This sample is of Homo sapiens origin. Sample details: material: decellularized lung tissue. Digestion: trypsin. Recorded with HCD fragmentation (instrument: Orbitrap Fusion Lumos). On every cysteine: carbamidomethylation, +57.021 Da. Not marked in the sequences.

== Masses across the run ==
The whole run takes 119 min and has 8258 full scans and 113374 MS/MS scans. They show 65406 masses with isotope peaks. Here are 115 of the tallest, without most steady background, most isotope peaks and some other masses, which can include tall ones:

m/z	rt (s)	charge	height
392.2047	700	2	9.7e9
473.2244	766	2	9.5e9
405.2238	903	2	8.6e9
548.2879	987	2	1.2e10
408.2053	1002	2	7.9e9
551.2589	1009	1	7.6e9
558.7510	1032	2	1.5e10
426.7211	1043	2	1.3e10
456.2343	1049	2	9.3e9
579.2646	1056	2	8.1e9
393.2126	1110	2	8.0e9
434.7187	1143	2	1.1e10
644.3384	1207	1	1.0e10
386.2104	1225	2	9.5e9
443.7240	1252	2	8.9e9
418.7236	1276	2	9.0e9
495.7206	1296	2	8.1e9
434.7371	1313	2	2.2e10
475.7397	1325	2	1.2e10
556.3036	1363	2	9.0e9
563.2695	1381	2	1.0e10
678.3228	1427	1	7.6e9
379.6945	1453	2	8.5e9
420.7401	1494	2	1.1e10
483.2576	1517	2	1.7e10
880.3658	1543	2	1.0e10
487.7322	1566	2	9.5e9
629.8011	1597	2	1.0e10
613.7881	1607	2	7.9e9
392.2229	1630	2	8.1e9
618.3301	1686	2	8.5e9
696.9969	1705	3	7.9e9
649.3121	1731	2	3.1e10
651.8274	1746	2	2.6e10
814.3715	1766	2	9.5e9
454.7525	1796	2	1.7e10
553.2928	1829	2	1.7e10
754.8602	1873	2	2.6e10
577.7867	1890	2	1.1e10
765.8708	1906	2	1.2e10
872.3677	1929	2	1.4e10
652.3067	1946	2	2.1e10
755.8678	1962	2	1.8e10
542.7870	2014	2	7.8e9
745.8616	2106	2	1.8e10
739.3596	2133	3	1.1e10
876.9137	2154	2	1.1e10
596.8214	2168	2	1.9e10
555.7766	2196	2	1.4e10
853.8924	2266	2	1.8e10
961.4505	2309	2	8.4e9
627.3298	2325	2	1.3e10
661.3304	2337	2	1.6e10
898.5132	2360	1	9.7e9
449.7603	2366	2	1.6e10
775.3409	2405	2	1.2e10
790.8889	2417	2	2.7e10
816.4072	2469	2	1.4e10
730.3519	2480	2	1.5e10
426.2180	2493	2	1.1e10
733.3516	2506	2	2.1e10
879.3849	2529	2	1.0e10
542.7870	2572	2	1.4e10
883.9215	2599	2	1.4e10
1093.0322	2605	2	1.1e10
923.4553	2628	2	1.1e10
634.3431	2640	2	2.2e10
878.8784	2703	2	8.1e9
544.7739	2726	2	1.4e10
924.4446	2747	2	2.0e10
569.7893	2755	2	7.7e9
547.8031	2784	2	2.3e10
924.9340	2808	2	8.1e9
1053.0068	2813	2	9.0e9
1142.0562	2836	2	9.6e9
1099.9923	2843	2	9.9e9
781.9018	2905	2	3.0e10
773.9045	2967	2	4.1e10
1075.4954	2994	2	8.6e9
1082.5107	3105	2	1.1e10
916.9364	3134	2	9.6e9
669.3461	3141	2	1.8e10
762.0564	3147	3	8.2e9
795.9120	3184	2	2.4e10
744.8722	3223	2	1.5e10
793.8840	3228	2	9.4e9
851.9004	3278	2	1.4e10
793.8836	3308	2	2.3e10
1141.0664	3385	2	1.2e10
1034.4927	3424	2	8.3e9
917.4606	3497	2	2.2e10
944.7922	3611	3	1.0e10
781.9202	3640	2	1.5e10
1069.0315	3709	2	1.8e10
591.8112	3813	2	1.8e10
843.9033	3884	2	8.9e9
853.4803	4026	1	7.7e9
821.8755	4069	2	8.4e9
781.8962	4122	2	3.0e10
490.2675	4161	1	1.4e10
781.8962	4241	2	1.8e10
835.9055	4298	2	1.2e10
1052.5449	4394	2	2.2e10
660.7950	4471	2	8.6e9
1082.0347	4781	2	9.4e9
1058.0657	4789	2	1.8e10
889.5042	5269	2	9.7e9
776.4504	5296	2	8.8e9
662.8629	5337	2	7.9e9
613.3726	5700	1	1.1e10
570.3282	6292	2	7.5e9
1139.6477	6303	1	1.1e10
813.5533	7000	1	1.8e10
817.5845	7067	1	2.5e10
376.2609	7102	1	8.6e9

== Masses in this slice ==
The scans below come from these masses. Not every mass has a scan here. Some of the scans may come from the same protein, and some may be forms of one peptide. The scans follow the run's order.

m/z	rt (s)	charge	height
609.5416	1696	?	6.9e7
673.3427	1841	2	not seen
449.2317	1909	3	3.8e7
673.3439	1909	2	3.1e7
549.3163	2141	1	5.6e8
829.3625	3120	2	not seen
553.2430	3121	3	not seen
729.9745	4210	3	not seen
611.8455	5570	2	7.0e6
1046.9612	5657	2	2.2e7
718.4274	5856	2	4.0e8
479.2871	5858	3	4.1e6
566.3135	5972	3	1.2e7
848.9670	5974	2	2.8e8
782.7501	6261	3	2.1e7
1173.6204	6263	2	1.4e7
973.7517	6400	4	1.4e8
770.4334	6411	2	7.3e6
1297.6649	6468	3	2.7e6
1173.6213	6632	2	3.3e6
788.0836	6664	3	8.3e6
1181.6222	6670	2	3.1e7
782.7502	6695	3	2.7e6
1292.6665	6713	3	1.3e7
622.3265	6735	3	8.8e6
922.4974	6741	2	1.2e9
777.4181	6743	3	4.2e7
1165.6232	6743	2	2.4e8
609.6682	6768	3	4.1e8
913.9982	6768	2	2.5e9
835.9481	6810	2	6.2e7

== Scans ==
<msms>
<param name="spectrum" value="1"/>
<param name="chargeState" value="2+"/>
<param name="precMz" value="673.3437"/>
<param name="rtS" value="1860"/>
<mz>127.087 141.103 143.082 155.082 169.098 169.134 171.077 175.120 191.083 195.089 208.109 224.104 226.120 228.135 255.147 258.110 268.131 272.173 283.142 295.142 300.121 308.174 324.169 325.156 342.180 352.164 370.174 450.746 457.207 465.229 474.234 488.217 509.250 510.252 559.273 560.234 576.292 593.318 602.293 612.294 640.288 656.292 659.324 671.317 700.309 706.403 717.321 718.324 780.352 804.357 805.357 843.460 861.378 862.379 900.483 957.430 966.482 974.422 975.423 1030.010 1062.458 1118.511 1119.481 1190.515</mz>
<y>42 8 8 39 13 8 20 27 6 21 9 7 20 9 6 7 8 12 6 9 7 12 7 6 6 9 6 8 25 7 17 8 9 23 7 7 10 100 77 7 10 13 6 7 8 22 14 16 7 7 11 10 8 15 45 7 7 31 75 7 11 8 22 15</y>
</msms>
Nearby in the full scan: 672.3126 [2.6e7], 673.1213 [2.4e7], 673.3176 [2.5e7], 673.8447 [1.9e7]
Fragment annotation:
593.32 y5
900.48 y8
175.12 y1
706.40 y6
308.17 GHI internal
272.17 y2
843.46 y7
576.29 y5-NH3
640.29 b5
228.14 b2
450.75 y8²⁺
612.29 a5
255.15 y2-NH3
Peptide matches:
- LNW(+31.99)GHIPSHPR (prob. 0.90)

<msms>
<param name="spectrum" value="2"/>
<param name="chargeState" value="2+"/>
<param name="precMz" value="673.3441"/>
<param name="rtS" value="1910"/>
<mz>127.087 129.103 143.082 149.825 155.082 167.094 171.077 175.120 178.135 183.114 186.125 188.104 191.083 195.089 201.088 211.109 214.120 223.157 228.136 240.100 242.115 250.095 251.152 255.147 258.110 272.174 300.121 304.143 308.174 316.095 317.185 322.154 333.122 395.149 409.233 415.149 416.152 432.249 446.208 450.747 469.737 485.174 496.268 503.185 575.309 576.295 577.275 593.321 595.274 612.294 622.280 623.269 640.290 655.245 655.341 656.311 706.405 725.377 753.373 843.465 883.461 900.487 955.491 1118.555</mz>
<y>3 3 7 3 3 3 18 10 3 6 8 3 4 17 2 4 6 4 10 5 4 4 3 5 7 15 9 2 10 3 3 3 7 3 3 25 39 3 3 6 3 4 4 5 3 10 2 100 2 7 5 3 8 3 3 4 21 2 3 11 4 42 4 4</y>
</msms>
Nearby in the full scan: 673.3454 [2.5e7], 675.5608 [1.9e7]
The same precursor as scan 1. The peaks in common include that scan's b5, y1, y2, y5, y6, y7, y8 and y8²⁺.
Fragment annotation:
593.32 y5
900.49 y8
706.41 y6
195.09 GH internal
272.17 y2
843.47 y7
175.12 y1
576.30 y5-NH3
228.14 b2
308.17 GHI internal
640.29 b5
612.29 a5
333.12 NW(+31.99) internal
450.75 y8²⁺
255.15 y2-NH3
622.28 b5-H2O
1118.56 y9
211.11 b2-NH3
223.16 HI-CO internal
496.27 y4
883.46 y8-NH3
322.15 PSH internal
167.09 GH-CO internal
409.23 y3
251.15 HI internal
575.31 y5-H2O
446.21 b3
623.27 b5-NH3
753.37 b6
304.14 PSH-H2O internal
725.38 a6
Peptide matches:
- LNW(+31.99)GHIPSHPR (prob. 0.90)

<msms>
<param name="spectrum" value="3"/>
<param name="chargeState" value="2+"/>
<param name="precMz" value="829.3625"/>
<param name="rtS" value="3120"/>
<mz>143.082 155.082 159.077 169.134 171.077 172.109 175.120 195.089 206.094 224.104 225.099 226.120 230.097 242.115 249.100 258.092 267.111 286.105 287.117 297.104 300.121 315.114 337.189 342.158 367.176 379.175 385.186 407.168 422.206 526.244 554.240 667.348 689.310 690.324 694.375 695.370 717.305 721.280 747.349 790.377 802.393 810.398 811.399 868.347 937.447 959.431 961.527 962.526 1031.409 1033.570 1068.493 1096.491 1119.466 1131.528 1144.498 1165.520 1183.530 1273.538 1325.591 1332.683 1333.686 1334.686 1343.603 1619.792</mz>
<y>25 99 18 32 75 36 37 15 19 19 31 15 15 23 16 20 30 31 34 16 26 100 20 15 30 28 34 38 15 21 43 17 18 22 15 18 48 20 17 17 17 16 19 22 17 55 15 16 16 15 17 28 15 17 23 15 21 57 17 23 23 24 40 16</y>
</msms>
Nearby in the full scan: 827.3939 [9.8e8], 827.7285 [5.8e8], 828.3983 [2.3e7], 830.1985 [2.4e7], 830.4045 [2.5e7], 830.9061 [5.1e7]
Fragment annotation:
315.11 b3
155.08 b2
1273.54 b11
717.31 PDGHFY internal
554.24 PDGHF internal
1343.60 y12
407.17 PDGH internal
385.19 y4
287.12 a3
367.18 y4-H2O
143.08 y2-H2O
1144.50 b10
868.35 b8
721.28 b7
1131.53 y10
937.45 y8
1325.59 y12-H2O
790.38 y7
297.10 b3-H2O
1031.41 b9
342.16 GHF internal
Peptide matches:
- GPCPDGHFYLEHSAA (prob. 0.99)

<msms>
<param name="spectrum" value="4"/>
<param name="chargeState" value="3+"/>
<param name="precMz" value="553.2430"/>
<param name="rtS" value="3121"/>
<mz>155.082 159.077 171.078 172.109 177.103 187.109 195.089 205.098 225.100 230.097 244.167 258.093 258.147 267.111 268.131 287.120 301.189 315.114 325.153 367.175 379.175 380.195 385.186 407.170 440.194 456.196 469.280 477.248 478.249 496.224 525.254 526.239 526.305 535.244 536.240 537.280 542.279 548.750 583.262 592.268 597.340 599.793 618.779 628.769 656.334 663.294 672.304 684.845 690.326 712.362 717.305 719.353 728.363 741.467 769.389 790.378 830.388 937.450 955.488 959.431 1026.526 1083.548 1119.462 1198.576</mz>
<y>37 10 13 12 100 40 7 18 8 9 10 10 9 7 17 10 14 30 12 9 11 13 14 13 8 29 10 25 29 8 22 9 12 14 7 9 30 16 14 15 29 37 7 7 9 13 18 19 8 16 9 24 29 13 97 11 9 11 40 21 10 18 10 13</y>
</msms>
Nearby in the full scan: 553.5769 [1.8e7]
Same neutral mass as scan 3, at another charge and at about the same time. The peaks in common include scan 3's b2, b3, y4, y7 and y8.
Fragment annotation:
155.08 b2
315.11 b3
672.30 y12²⁺
385.19 y4
937.45 y8
790.38 y7
287.12 a3
367.18 y4-H2O
Peptide matches:
- GPCPDGHFYLEHSAA (prob. 0.80)
- another sequence or form (prob. 0.20)

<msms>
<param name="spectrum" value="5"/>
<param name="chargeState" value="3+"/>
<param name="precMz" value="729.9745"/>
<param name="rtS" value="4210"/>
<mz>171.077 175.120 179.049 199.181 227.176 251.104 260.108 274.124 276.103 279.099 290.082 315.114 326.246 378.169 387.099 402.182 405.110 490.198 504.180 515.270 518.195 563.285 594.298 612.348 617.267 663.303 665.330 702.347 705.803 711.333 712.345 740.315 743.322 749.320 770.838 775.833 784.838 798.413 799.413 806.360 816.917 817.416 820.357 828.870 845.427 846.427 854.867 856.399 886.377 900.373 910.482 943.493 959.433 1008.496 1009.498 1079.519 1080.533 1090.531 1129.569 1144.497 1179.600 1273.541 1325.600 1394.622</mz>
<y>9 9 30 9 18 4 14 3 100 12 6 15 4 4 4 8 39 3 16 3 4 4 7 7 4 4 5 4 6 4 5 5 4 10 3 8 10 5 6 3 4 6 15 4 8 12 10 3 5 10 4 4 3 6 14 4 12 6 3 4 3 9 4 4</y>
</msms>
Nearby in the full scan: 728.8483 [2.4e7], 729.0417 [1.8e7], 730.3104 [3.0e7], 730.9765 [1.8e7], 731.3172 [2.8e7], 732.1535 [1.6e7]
Relative to scan 3, this peptide measures about 530.19 Da heavier. The peaks in common include scan 3's b3, b10 and b11.
Fragment annotation:
276.10 y2
179.05 y1
820.36 b15²⁺
315.11 b3
749.32 b13²⁺
900.37 b16²⁺
784.84 b14²⁺
1273.54 b11
775.83 b14-H2O²⁺
705.80 b12²⁺
740.32 b13-H2O²⁺
1144.50 b10
Peptide matches:
- GPCPDGHFYLEHSAACLPC (prob. 0.99)

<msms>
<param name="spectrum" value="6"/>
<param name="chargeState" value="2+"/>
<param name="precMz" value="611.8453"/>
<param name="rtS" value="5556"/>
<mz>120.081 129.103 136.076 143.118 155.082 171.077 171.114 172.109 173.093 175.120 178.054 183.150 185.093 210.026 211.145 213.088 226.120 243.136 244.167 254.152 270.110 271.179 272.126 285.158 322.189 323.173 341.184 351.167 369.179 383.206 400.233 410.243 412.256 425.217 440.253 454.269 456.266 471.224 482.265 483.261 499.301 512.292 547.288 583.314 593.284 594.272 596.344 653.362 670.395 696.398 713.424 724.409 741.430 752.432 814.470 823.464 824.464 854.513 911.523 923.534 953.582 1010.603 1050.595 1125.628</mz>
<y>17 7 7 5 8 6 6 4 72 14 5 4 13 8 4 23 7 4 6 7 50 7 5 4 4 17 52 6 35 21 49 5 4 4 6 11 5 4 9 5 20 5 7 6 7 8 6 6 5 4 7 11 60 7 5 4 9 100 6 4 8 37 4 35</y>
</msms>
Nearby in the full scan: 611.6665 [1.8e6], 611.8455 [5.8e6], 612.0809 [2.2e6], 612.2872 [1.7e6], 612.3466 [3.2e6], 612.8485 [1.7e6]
Fragment annotation:
854.51 y7
741.43 y6
341.18 a4
270.11 b3
400.23 y3
1010.60 y9
369.18 b4
1125.63 y10
213.09 b2
383.21 y3-NH3
499.30 y4
175.12 y1
185.09 a2
454.27 a5
724.41 y6-NH3
482.27 b5
953.58 y8
226.12 PQ internal
351.17 b4-H2O
272.13 DGV internal
243.14 LE internal
823.46 b8
Peptide matches:
- PDGVLELVPQR (prob. 0.99)

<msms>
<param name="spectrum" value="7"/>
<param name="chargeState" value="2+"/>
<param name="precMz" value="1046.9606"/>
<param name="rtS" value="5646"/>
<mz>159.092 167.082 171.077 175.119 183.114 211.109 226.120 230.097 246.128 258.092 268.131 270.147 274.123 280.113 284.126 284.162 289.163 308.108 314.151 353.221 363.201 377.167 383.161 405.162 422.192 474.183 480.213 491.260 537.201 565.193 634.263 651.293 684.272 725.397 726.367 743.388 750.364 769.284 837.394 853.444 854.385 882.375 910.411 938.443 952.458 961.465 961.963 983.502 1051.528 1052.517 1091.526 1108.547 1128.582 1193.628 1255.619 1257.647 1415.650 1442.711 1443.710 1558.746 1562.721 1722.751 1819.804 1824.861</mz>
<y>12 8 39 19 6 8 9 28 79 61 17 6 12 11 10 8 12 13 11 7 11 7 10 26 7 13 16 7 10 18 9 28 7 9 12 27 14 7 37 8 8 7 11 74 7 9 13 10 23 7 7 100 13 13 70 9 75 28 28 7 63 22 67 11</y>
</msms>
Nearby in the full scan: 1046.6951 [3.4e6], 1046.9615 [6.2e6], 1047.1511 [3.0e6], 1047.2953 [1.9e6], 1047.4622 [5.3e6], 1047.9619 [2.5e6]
Fragment annotation:
1108.55 y10
246.13 a2
1415.65 y12
938.44 y8
1255.62 y11
1819.80 y15
1562.72 y13
258.09 PC internal
837.39 y7
230.10 PC-CO internal
651.29 y5
405.16 PCF internal
1051.53 y9
1722.75 y14
175.12 y1
565.19 PCFC internal
750.36 y6
308.11 CF internal
274.12 b2
910.41 y15²⁺
363.20 y3
280.11 CF-CO internal
634.26 y5-NH3
491.26 y4
1091.53 y10-NH3
769.28 PCFCFG internal
Peptide matches:
- CLPCFCFGITSVCQSTR (prob. 0.99)

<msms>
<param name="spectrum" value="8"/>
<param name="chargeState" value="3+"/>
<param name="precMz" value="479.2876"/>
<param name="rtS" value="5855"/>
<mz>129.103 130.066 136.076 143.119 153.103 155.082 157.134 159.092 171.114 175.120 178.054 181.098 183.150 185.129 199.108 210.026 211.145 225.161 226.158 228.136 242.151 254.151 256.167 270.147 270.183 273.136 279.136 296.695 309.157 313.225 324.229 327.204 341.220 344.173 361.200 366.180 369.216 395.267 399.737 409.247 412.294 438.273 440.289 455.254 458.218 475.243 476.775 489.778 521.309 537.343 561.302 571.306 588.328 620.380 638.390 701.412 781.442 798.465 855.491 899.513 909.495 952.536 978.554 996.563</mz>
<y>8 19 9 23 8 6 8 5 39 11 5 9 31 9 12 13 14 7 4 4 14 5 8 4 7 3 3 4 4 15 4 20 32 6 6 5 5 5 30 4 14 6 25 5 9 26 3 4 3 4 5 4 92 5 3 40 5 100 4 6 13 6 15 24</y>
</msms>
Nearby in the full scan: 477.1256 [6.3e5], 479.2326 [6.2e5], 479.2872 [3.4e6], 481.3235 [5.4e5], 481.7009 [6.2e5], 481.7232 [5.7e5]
Fragment annotation:
798.47 y6
588.33 y4
701.41 y5
171.11 b2
341.22 b4
183.15 PI-CO internal
399.74 y6²⁺
475.24 y3
440.29 b5
996.56 y8
143.12 a2
978.55 y8-H2O
313.23 a4
211.15 PI internal
412.29 a5
242.15 AIG internal
199.11 PT internal
175.12 y1
185.13 AI internal
181.10 PT-H2O internal
458.22 y3-NH3
157.13 AI-CO internal
153.10 b2-H2O
270.18 IGV internal
361.20 y2
438.27 PIIN internal
899.51 y7
344.17 y2-NH3
620.38 b7-H2O
159.09 immonium W
781.44 y6-NH3
254.15 GVP internal
228.14 IN internal
571.31 y4-NH3
409.25 PTPI internal
489.78 y8-H2O²⁺
537.34 b6
324.23 PII internal
638.39 b7
Peptide matches:
- VAIGVPTPIINWR (prob. 0.99)

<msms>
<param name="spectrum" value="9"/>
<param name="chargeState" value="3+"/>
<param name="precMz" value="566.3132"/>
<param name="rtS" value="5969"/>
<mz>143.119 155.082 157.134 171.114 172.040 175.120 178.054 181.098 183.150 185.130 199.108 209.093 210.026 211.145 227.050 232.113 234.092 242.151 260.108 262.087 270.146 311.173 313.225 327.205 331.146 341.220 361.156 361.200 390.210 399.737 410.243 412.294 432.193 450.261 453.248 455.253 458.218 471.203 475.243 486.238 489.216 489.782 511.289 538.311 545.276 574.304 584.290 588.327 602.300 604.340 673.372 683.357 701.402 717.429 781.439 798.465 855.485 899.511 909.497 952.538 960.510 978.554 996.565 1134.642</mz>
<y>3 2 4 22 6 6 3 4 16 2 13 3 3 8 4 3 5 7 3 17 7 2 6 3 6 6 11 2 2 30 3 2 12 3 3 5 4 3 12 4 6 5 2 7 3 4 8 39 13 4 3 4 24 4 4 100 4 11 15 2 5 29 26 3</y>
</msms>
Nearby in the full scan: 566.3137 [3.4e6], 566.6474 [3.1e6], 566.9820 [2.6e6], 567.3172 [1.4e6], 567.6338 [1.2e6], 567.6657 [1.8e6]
Compared with scan 8, this peptide measures about 261.08 Da heavier. The peaks in common include scan 8's y1, y2, y3, y4, y6, y6²⁺, y7 and y8. Shifted by that mass: scan 8's b2 to 432.19 (b4 here), b4 to 602.30 (b6 here).
Fragment annotation:
798.47 y6
588.33 y4
399.74 y6²⁺
978.55 y8-H2O
996.57 y8
171.11 VA internal
262.09 b2
183.15 PI-CO internal
602.30 b6
199.11 PT internal
432.19 b4
475.24 y3
899.51 y7
361.16 b3
211.15 PI internal
584.29 b6-H2O
242.15 AIG internal
175.12 y1
341.22 IIN internal
331.15 CVA internal
489.78 y8-H2O²⁺
234.09 a2
781.44 y6-NH3
458.22 y3-NH3
683.36 b7-H2O
181.10 PT-H2O internal
157.13 AI-CO internal
574.30 a6
1134.64 y10-H2O
260.11 CV internal
232.11 CV-CO internal
545.28 b5
143.12 VA-CO internal
450.26 y7²⁺
361.20 y2
185.13 AI internal
Peptide matches:
- TCVAIGVPTPIINWR (prob. 0.99)

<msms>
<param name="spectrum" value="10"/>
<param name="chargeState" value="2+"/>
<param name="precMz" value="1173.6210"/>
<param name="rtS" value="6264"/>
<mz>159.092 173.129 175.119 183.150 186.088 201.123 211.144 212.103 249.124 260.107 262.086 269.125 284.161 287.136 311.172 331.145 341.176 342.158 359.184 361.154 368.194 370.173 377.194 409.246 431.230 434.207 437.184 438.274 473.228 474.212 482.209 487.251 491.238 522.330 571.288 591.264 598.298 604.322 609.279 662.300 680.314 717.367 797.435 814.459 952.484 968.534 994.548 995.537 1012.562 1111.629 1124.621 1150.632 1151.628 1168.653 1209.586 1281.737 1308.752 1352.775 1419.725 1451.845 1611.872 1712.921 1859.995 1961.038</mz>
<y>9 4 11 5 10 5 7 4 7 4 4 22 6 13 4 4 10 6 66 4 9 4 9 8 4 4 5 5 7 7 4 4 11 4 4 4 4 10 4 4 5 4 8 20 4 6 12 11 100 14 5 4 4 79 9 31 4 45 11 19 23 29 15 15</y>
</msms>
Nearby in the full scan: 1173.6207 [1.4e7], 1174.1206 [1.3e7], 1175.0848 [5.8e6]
Fragment annotation:
1012.56 y8
1168.65 y10
359.18 y2-H2O
1352.78 y12
1281.74 y11
1712.92 y15
1611.87 y14
269.13 b3-H2O
814.46 y6
1451.85 y13
1860.00 y16
1961.04 y17
1111.63 y9
287.14 b3
994.55 y8-H2O
995.54 y8-NH3
175.12 y1
491.24 y3
604.32 y4
186.09 b2
159.09 immonium W
377.19 y2
368.19 b4-H2O
797.44 y6-NH3
409.25 PTPI internal
211.14 PI internal
474.21 y3-NH3
249.12 TF internal
473.23 y3-H2O
201.12 TV internal
183.15 PI-CO internal
438.27 PIIN internal
331.15 CVA internal
361.15 TCV internal
1151.63 y10-NH3
262.09 TC internal
487.25 b5
260.11 CV internal
173.13 TV-CO internal
1150.63 y10-H2O
522.33 PTPII internal
Peptide matches:
- GQTVTFTCVAIGVPTPIINW(+15.99)R (prob. 0.90)

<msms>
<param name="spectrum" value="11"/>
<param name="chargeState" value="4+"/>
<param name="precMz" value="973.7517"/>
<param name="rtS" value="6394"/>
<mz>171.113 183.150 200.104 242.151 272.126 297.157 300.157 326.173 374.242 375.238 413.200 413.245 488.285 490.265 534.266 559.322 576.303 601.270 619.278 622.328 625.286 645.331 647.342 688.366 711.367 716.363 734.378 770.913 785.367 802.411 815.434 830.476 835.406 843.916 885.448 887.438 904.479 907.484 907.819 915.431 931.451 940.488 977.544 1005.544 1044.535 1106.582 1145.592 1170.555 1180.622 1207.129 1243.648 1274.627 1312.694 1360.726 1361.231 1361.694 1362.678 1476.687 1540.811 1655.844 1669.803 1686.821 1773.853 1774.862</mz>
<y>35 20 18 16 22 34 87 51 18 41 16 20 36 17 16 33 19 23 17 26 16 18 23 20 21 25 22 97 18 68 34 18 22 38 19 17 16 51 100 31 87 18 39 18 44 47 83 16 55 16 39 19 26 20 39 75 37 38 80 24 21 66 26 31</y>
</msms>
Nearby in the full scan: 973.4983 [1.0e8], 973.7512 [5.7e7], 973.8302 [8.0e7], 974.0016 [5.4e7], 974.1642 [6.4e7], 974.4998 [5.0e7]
Fragment annotation:
907.82 y24³⁺ 13C
770.91 y13²⁺
1540.81 y13
907.48 y24³⁺
326.17 IDP internal
1106.58 y9
375.24 y3
1243.65 y10
977.54 y8
1361.23 y24²⁺ 13C
297.16 PAQ internal
915.43 b9
622.33 y10²⁺
1655.84 y14
601.27 b6-H2O
272.13 b3
1360.73 y24²⁺
1005.54 y17²⁺
940.49 y16-NH3²⁺
830.48 y7
887.44 a9
490.27 y4
619.28 b6
1207.13 y21²⁺
1170.56 b12
Peptide matches:
- GVN(+0.98)VTM(+15.99)PAQPGTPPLSSTQLQIDPSLHEFQLVDLSR as its M+2 isotope (prob. 0.90)

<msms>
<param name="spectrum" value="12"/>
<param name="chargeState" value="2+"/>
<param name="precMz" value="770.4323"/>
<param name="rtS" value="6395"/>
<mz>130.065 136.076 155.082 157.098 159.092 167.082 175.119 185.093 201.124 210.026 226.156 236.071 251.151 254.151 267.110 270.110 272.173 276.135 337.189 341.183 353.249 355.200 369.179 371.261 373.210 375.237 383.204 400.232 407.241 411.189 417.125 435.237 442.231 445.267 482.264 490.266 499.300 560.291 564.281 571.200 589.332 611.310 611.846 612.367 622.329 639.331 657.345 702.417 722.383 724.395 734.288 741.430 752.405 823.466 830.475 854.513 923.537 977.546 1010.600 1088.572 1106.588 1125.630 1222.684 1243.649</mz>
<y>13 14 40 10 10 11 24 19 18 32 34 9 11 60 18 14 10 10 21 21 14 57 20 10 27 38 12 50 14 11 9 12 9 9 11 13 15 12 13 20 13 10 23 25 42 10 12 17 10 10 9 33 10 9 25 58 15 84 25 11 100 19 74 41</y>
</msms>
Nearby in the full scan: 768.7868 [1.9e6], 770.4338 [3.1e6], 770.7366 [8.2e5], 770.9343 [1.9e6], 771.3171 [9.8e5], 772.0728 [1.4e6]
Relative to scan 6, this peptide measures about 317.17 Da heavier. The peaks in common include scan 6's y1, y3, y4, y6, y7, y9 and y10.
Fragment annotation:
1222.68 y11
854.51 y7
400.23 y3
741.43 y6
1010.60 y9
175.12 y1
611.85 y11²⁺
369.18 PDGV internal
1125.63 y10
499.30 y4
270.11 PDG internal
383.20 y3-NH3
482.26 PDGVL internal
611.31 PDGVLE internal
724.40 y6-NH3
Peptide matches:
- FGIPDGVLELVPQR (prob. 0.99)

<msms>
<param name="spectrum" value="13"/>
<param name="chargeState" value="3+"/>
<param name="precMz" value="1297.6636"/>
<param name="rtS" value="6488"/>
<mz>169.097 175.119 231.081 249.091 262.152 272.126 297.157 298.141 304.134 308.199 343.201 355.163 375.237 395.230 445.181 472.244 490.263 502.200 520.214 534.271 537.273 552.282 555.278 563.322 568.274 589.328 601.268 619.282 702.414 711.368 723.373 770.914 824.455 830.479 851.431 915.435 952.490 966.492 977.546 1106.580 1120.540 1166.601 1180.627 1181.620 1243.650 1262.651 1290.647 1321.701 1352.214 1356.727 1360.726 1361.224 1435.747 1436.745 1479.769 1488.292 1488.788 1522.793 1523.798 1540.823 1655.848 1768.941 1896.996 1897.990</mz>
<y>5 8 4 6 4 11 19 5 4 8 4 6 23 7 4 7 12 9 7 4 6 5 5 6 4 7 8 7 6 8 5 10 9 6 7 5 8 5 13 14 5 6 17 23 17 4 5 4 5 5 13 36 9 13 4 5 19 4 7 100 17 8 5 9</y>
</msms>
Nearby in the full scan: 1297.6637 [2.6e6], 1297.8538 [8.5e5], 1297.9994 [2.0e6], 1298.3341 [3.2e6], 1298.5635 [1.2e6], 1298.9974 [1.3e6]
Fragment annotation:
1540.82 y13
1361.22 y24²⁺ 13C
375.24 y3
297.16 PAQ internal
1488.79 y27²⁺ 13C
1655.85 y14
1243.65 y10
1106.58 y9
977.55 y8
1360.73 y24²⁺
490.26 y4
272.13 b3
770.91 y13²⁺
1897.99 y16 13C
601.27 b6-H2O
1768.94 y15
175.12 y1
308.20 PPL internal
395.23 PPLS internal
619.28 b6
851.43 b9-CH4SO
1523.80 y13-NH3
589.33 y5
472.24 b5
702.41 y6
249.09 TM(+15.99) internal
563.32 PGTPPL internal
830.48 y7
555.28 b6-CH4SO
1488.29 y27²⁺
723.37 b8-CH4SO
915.44 b9
552.28 PAQPGT internal
169.10 PA internal
1897.00 y16
1352.21 y24-NH3²⁺
1356.73 y11
1479.77 y27-NH3²⁺
262.15 y2
1522.79 y13-H2O
231.08 TM(+15.99)-H2O internal
343.20 y6-NH3²⁺
Peptide matches:
- GVN(+0.98)VTM(+15.99)PAQPGTPPLSSTQLQIDPSLHEFQLVDLSR as its M+1 isotope (prob. 0.85)
- another sequence or form (prob. 0.15)

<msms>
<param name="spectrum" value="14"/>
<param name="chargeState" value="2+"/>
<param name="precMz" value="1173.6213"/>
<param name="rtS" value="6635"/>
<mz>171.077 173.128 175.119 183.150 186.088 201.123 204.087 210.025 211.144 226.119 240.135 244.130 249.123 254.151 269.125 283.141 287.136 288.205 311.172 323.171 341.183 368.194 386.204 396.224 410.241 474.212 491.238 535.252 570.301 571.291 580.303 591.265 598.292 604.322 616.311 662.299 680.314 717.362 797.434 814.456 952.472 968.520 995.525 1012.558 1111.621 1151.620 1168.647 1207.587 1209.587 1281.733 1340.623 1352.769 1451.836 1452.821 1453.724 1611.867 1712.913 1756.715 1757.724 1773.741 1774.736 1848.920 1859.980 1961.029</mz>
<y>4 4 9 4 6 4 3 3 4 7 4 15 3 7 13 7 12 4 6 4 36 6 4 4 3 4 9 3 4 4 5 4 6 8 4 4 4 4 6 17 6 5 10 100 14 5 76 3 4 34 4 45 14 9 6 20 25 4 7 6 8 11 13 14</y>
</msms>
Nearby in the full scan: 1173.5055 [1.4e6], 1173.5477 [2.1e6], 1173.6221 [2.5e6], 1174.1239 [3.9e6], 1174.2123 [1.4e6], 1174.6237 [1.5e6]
Same precursor as scan 10, but 6 min later. Recurring here: scan 10's y10, y11, y12, y13, y14, y15, y16 and y17.
Fragment annotation:
1012.56 y8
1168.65 y10
1352.77 y12
1281.73 y11
1712.91 y15
1611.87 y14
814.46 y6
1451.84 y13
1111.62 y9
1961.03 y17
1859.98 y16
269.13 b3-H2O
287.14 b3
995.53 y8-NH3
491.24 y3
175.12 y1
604.32 y4
254.15 GVP internal
797.43 y6-NH3
368.19 b4-H2O
186.09 b2
1151.62 y10-NH3
474.21 y3-NH3
211.14 PI internal
386.20 b4
717.36 b7-H2O
173.13 TV-CO internal
201.12 TV internal
183.15 PI-CO internal
616.31 b6-H2O
249.12 TF internal
Peptide matches:
- GQTVTFTCVAIGVPTPIINW(+15.99)R (prob. 0.75)
- another sequence or form (prob. 0.25)

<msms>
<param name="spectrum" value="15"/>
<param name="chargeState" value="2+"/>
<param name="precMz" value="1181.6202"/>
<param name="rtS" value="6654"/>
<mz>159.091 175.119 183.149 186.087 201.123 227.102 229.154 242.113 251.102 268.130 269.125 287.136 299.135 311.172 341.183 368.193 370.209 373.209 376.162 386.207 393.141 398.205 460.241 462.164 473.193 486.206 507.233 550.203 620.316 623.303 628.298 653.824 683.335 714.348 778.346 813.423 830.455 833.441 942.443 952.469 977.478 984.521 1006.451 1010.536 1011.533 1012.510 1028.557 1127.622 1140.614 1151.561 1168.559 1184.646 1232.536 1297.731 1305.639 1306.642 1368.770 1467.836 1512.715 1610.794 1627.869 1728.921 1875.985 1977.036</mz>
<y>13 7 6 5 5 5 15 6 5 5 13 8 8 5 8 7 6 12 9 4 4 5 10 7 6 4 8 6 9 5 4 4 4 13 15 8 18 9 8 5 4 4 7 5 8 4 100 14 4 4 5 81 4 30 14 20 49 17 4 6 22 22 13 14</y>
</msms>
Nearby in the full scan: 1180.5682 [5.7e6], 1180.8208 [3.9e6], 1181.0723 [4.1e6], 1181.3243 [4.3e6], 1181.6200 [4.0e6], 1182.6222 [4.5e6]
Against scan 10, the neutral mass is about 16.00 Da heavier. The peaks in common include scan 10's b2, b3 and y1. Shifted by that mass: that scan's y3 to 507.23, y4 to 620.32, y6 to 830.46, y8 to 1028.56, y9 to 1127.62.
Fragment annotation:
1028.56 y8
1184.65 y10
1368.77 y12
1297.73 y11
1728.92 y15
1627.87 y14
830.46 y6
1467.84 y13
1977.04 y17
1127.62 y9
1875.99 y16
269.13 b3-H2O
159.09 immonium W
376.16 y2-NH3
620.32 y4
287.14 b3
1011.53 y8-NH3
813.42 y6-NH3
507.23 y3
175.12 y1
368.19 b4-H2O
1010.54 y8-H2O
201.12 TV internal
186.09 b2
386.21 b4
Peptide matches:
- GQTVTFTCVAIGVPTPIINW(+31.99)R (prob. 0.90)

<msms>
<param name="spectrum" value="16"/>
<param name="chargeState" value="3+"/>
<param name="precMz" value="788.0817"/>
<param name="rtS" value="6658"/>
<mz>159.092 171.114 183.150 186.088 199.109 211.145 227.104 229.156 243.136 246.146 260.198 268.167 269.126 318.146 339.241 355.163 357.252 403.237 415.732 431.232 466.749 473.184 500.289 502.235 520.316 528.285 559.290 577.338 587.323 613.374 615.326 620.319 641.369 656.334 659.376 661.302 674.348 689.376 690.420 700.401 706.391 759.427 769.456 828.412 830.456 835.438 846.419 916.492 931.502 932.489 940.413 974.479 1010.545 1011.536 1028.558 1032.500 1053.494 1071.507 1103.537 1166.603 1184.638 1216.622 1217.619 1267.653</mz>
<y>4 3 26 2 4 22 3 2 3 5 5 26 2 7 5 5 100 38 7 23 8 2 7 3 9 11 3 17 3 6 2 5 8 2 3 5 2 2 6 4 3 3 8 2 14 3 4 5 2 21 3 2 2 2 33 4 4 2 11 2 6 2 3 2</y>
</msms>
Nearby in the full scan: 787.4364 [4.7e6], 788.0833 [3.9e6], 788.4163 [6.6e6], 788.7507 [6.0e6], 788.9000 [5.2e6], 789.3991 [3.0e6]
Fragment annotation:
1028.56 y8
830.46 y6
415.73 y6²⁺
1184.64 y10
620.32 y4
159.09 immonium W
269.13 b3-H2O
1010.55 y8-H2O
186.09 b2
931.50 y7
1011.54 y8-NH3
Peptide matches:
- GQTVTFTCVAIGVPTPIINW(+31.99)R (prob. 0.35)
- another sequence or form (prob. 0.65)

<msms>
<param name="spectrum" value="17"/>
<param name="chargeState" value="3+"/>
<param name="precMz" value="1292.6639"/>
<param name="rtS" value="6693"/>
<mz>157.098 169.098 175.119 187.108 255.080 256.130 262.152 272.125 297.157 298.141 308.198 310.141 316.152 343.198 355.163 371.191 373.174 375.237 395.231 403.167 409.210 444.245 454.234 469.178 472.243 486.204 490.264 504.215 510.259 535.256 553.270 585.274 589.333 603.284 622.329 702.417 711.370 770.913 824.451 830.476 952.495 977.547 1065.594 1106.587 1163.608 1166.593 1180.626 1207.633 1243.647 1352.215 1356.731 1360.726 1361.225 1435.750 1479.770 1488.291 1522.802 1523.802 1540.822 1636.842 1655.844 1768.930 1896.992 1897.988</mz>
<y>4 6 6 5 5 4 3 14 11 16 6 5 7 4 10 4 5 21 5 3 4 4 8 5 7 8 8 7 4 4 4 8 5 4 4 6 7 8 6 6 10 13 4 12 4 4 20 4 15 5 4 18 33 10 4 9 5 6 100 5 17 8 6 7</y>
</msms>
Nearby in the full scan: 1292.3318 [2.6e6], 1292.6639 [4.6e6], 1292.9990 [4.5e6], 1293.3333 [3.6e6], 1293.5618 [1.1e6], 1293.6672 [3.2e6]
Fragment annotation:
1540.82 y13
1361.23 y24²⁺ 13C
375.24 y3
1360.73 y24²⁺
1655.84 y14
298.14 N(+0.98)VT-H2O internal
1243.65 y10
272.13 b3
977.55 y8
1106.59 y9
297.16 PAQ internal
1488.29 y27²⁺
770.91 y13²⁺
490.26 y4
585.27 b6-H2O
454.23 b5-H2O
1768.93 y15
1897.99 y16 13C
472.24 b5
316.15 N(+0.98)VT internal
1523.80 y13-NH3
169.10 PA internal
308.20 PPL internal
830.48 y7
1896.99 y16
702.42 y6
175.12 y1
1522.80 y13-H2O
1352.22 y24-NH3²⁺
589.33 y5
395.23 PPLS internal
603.28 b6
371.19 b4
622.33 y10²⁺
1163.61 y20²⁺
256.13 PGT internal
1356.73 y11
343.20 y6-NH3²⁺
1479.77 y27-NH3²⁺
444.25 a5
157.10 b2
262.15 y2
Peptide matches:
- GVN(+0.98)VTMPAQPGTPPLSSTQLQIDPSLHEFQLVDLSR as its M+2 isotope (prob. 0.90)

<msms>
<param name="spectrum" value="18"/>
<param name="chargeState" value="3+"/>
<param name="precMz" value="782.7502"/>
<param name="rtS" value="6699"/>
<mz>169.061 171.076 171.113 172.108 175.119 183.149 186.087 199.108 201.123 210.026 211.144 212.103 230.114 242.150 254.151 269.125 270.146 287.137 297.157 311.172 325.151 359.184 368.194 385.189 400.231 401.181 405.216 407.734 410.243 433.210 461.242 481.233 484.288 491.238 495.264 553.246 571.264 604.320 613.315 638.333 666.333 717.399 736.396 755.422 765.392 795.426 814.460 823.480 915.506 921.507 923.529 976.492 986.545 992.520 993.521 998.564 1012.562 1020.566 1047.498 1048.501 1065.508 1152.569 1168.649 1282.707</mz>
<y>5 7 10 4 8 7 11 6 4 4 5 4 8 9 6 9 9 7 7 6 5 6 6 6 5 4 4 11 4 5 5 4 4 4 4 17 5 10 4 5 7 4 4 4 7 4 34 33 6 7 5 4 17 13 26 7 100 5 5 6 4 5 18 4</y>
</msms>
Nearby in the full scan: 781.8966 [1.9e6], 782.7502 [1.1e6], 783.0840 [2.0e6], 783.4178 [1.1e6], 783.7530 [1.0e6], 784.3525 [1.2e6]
Same neutral mass as scan 10, in a different charge state, but 7 min later. Recurring here: that scan's b2, b3, y1, y3, y4, y6, y8 and y10.
Fragment annotation:
1012.56 y8
814.46 y6
1168.65 y10
407.73 y6²⁺
186.09 b2
171.11 VA internal
604.32 y4
269.13 b3-H2O
242.15 AIG internal
175.12 y1
230.11 QT internal
287.14 b3
183.15 PI-CO internal
254.15 GVP internal
1048.50 b10-H2O 13C
915.51 y7
359.18 y2-H2O
199.11 PT internal
368.19 b4-H2O
1047.50 b10-H2O
169.06 b2-NH3
211.14 PI internal
491.24 y3
201.12 TV internal
1065.51 b10
717.40 y5
212.10 QT-H2O internal
Peptide matches:
- GQTVTFTCVAIGVPTPIINW(+15.99)R (prob. 0.75)
- another sequence or form (prob. 0.25)

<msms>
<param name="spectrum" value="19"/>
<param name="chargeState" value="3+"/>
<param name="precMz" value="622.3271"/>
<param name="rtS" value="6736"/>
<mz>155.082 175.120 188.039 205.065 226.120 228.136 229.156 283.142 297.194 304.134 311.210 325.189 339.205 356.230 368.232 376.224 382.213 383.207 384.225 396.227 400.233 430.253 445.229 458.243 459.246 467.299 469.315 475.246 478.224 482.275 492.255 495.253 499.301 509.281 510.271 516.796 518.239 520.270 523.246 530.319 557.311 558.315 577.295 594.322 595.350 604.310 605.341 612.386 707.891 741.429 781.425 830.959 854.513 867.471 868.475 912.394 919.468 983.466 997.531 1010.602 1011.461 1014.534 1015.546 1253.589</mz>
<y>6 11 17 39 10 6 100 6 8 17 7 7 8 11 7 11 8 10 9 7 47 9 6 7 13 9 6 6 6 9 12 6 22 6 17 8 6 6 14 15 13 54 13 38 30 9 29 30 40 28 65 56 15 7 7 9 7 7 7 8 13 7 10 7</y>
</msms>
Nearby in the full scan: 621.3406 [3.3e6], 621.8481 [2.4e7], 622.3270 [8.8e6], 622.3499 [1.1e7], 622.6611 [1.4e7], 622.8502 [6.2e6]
Against scan 12, this peptide measures about 325.11 Da heavier. Recurring here: that scan's y1, y3, y4, y6, y7 and y9.
Fragment annotation:
781.43 y14²⁺
830.96 y15²⁺
400.23 y3
707.89 y13²⁺
205.07 b2
612.39 y5
741.43 y6
499.30 y4
304.13 b3
854.51 y7
557.31 b6-CH4SO
1011.46 b10
175.12 y1
383.21 y3-NH3
226.12 PQ internal
912.39 b9
482.28 y4-NH3
1010.60 y9
1253.59 b12
325.19 VPQ internal
983.47 a10
Peptide matches:
- GM(+15.99)VFGIPDGVLELVPQR, carrying a sodium ion in place of a proton (+21.982 Da) at an undetermined site (prob. 0.90)

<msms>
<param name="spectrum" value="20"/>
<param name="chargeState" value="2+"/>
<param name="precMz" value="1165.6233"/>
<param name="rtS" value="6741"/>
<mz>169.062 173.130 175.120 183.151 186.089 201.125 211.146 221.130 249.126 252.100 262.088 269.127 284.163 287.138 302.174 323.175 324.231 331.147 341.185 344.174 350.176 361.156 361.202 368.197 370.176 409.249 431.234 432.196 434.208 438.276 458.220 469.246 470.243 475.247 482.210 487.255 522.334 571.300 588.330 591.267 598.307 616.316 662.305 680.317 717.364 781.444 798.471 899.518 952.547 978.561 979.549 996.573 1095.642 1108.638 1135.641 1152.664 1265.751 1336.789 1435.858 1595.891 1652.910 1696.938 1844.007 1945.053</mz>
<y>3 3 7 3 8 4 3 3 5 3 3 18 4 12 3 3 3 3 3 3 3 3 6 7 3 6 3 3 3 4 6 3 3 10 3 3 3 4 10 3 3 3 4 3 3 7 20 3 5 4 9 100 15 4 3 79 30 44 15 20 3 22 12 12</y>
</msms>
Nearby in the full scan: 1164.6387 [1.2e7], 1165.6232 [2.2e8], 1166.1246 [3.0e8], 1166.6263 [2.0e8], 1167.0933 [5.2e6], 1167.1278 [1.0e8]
Relative to scan 10, the neutral mass is about 16.00 Da lighter. Recurring here: that scan's b2, b3, b5 and y1. Shifted by that mass: that scan's y2 to 361.20, y3 to 475.25, y4 to 588.33, y6 to 798.47, y8 to 996.57.
Fragment annotation:
996.57 y8
1152.66 y10
1336.79 y12
1265.75 y11
1696.94 y15
1595.89 y14
798.47 y6
269.13 b3-H2O
1435.86 y13
1095.64 y9
1945.05 y17
1844.01 y16
287.14 b3
475.25 y3
588.33 y4
979.55 y8-NH3
186.09 b2
175.12 y1
781.44 y6-NH3
368.20 b4-H2O
361.20 y2
458.22 y3-NH3
409.25 PTPI internal
249.13 TF internal
571.30 y4-NH3
978.56 y8-H2O
284.16 TVT-H2O internal
438.28 PIIN internal
201.13 TV internal
469.25 b5-H2O
432.20 TCVA internal
331.15 CVA internal
302.17 TVT internal
211.15 PI internal
522.33 PTPII internal
616.32 b6-H2O
221.13 TF-CO internal
1135.64 y10-NH3
324.23 PII internal
361.16 TCV internal
169.06 b2-NH3
262.09 TC internal
183.15 PI-CO internal
487.26 b5
173.13 TV-CO internal
344.17 y2-NH3
899.52 y7
717.36 b7-H2O
350.18 TFT internal
Peptide matches:
- GQTVTFTCVAIGVPTPIINWR (prob. 0.99)

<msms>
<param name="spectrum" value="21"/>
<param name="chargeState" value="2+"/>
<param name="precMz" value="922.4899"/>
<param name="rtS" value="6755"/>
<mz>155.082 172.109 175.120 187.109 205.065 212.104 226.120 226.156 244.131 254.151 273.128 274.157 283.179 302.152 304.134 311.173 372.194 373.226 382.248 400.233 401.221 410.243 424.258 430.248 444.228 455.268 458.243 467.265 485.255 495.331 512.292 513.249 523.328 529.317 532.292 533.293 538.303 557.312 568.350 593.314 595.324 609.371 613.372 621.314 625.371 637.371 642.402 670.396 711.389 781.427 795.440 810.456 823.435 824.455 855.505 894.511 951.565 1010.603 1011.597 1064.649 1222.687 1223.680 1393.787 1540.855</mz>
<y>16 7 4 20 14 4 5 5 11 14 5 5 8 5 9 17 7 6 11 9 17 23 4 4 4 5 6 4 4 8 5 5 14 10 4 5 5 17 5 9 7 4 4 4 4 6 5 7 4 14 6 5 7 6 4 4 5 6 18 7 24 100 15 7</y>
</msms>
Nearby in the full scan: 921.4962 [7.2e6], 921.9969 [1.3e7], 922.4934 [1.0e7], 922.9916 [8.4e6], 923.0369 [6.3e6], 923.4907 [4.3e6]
Compared with scan 19, this peptide measures about 20.99 Da lighter. Recurring here: that scan's b2, b3 and y1.
Fragment annotation:
1223.68 y11
1011.60 y9
401.22 y3
557.31 b6-CH4SO
1393.79 y13
205.07 b2
304.13 b3
1540.86 y14
855.51 y7
175.12 y1
613.37 y5
444.23 b5-CH4SO
621.31 b6
Peptide matches:
- GM(+15.99)VFGIPDGVLELVPQ(+0.98)R (prob. 0.95)

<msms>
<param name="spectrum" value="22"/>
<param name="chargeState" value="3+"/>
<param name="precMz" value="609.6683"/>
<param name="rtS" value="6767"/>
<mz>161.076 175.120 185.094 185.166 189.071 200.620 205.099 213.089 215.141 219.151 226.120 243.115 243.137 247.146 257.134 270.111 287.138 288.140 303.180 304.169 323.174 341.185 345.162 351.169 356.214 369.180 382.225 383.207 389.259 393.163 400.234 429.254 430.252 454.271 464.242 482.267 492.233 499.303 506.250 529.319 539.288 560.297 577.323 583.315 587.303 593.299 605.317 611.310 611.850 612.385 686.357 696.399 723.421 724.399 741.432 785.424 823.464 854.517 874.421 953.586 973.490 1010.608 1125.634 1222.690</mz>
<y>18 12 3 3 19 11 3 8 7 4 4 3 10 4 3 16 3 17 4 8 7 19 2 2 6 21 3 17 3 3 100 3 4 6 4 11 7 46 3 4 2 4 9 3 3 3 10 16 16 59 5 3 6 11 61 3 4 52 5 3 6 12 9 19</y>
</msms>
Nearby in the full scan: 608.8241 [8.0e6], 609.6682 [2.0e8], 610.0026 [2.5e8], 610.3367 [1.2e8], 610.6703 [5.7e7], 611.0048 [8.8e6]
Relative to scan 12, this peptide measures about 287.13 Da heavier. The peaks in common include that scan's y3, y4, y6, y7, y9, y10, y11 and y11²⁺.
Fragment annotation:
400.23 y3
741.43 y6
612.39 y5
854.52 y7
499.30 y4
369.18 PDGV internal
1222.69 y11
189.07 b2
161.08 a2
288.14 b3
383.21 y3-NH3
611.31 PDGVLE internal
611.85 y11²⁺
270.11 PDG internal
175.12 y1
1010.61 y9
724.40 y6-NH3
482.27 PDGVL internal
200.62 y3²⁺
243.14 LE internal
605.32 b6
577.32 a6
1125.63 y10
213.09 PD internal
304.17 VFG internal
492.23 b5
215.14 LE-CO internal
973.49 b10
723.42 y6-H2O
874.42 b9
219.15 VF-CO internal
226.12 PQ internal
303.18 y2
247.15 VF internal
587.30 b6-H2O
953.59 y8
205.10 FG internal
185.09 PD-CO internal
382.23 y3-H2O
Peptide matches:
- GMVFGIPDGVLELVPQR (prob. 0.99)

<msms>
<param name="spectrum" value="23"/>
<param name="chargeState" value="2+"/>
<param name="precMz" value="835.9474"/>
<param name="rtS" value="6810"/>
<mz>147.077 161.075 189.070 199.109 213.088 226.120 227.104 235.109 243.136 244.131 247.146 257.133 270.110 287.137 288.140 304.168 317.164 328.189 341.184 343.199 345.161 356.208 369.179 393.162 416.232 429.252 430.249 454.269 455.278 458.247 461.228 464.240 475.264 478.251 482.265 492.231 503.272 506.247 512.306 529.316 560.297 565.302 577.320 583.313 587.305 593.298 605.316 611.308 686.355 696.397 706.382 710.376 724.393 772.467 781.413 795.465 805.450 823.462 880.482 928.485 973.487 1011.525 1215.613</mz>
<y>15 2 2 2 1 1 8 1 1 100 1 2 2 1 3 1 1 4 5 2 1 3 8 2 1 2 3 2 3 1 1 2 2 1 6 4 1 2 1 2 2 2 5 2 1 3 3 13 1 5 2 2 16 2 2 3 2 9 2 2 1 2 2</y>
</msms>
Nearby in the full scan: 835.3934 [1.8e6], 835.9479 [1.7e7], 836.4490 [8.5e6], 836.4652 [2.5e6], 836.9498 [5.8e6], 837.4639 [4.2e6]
Compared with scan 22, this peptide measures about 156.10 Da lighter. The peaks in common include scan 22's b2, b3, b5, b6 and b10. Moved by the same mass: that scan's y2 to 147.08 (y1 here), y3 to 244.13 (y2 here), y4 to 343.20 (y3 here).
Fragment annotation:
244.13 y2
147.08 y1
611.31 PDGVLE internal
227.10 y2-NH3
369.18 PDGV internal
482.27 PDGVL internal
577.32 a6
492.23 b5
605.32 b6
288.14 b3
270.11 PDG internal
189.07 b2
343.20 y3
1215.61 b12
161.08 a2
243.14 LE internal
973.49 b10
587.31 b6-H2O
226.12 y2-H2O
213.09 PD internal
247.15 VF internal
304.17 VFG internal
Peptide matches:
- GMVFGIPDGVLELVPQ (prob. 0.99)

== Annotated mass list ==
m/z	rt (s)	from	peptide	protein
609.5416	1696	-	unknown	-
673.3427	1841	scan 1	LNW(+31.99)GHIPSHPR	HSPG2
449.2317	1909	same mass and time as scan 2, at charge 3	LNW(+31.99)GHIPSHPR	HSPG2
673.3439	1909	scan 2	LNW(+31.99)GHIPSHPR	HSPG2
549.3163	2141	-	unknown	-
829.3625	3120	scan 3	GPCPDGHFYLEHSAA	HSPG2
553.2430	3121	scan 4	GPCPDGHFYLEHSAA (uncertain)	HSPG2, if the peptide is right
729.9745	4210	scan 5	GPCPDGHFYLEHSAACLPC	HSPG2
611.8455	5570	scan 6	PDGVLELVPQR	HSPG2
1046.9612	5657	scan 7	CLPCFCFGITSVCQSTR	HSPG2
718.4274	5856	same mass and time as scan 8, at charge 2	VAIGVPTPIINWR	HSPG2
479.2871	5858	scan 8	VAIGVPTPIINWR	HSPG2
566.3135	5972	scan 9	TCVAIGVPTPIINWR	HSPG2
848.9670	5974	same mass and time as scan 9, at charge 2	TCVAIGVPTPIINWR	HSPG2
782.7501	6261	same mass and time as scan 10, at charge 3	GQTVTFTCVAIGVPTPIINW(+15.99)R	HSPG2
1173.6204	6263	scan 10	GQTVTFTCVAIGVPTPIINW(+15.99)R	HSPG2
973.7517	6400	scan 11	GVN(+0.98)VTM(+15.99)PAQPGTPPLSSTQLQIDPSLHEFQLVDLSR as its M+2 isotope	HSPG2
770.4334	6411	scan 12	FGIPDGVLELVPQR	HSPG2
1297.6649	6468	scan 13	GVN(+0.98)VTM(+15.99)PAQPGTPPLSSTQLQIDPSLHEFQLVDLSR as its M+1 isotope	HSPG2
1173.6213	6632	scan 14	GQTVTFTCVAIGVPTPIINW(+15.99)R (uncertain)	HSPG2, if the peptide is right
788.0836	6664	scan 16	GQTVTFTCVAIGVPTPIINW(+31.99)R (only a guess)	HSPG2, if the peptide is right
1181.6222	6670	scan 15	GQTVTFTCVAIGVPTPIINW(+31.99)R	HSPG2
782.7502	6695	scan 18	GQTVTFTCVAIGVPTPIINW(+15.99)R (uncertain)	HSPG2, if the peptide is right
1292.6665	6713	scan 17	GVN(+0.98)VTMPAQPGTPPLSSTQLQIDPSLHEFQLVDLSR as its M+2 isotope	HSPG2
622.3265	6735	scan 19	GM(+15.99)VFGIPDGVLELVPQR and a sodium ion in place of a proton (+21.982 Da), position not fixed by the fragments	HSPG2
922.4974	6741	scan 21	GM(+15.99)VFGIPDGVLELVPQ(+0.98)R	HSPG2
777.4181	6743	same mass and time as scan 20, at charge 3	GQTVTFTCVAIGVPTPIINWR	HSPG2
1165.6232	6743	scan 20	GQTVTFTCVAIGVPTPIINWR	HSPG2
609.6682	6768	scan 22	GMVFGIPDGVLELVPQR	HSPG2
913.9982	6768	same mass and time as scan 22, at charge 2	GMVFGIPDGVLELVPQR	HSPG2
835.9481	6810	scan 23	GMVFGIPDGVLELVPQ	HSPG2

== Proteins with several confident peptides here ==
- Scans 1, 2, 3, 5, 6, 7, 8, 9, 10, 11, 12, 13, 15, 17, 19, 20, 21, 22 and 23: 12 peptides of Basement membrane-specific heparan sulfate proteoglycan core protein (HSPG2, P98160). These scans cover residues 421-452, 486-534 and 552-587 of its 4391 residues. Scans 4, 14, 16 and 18 may belong here too.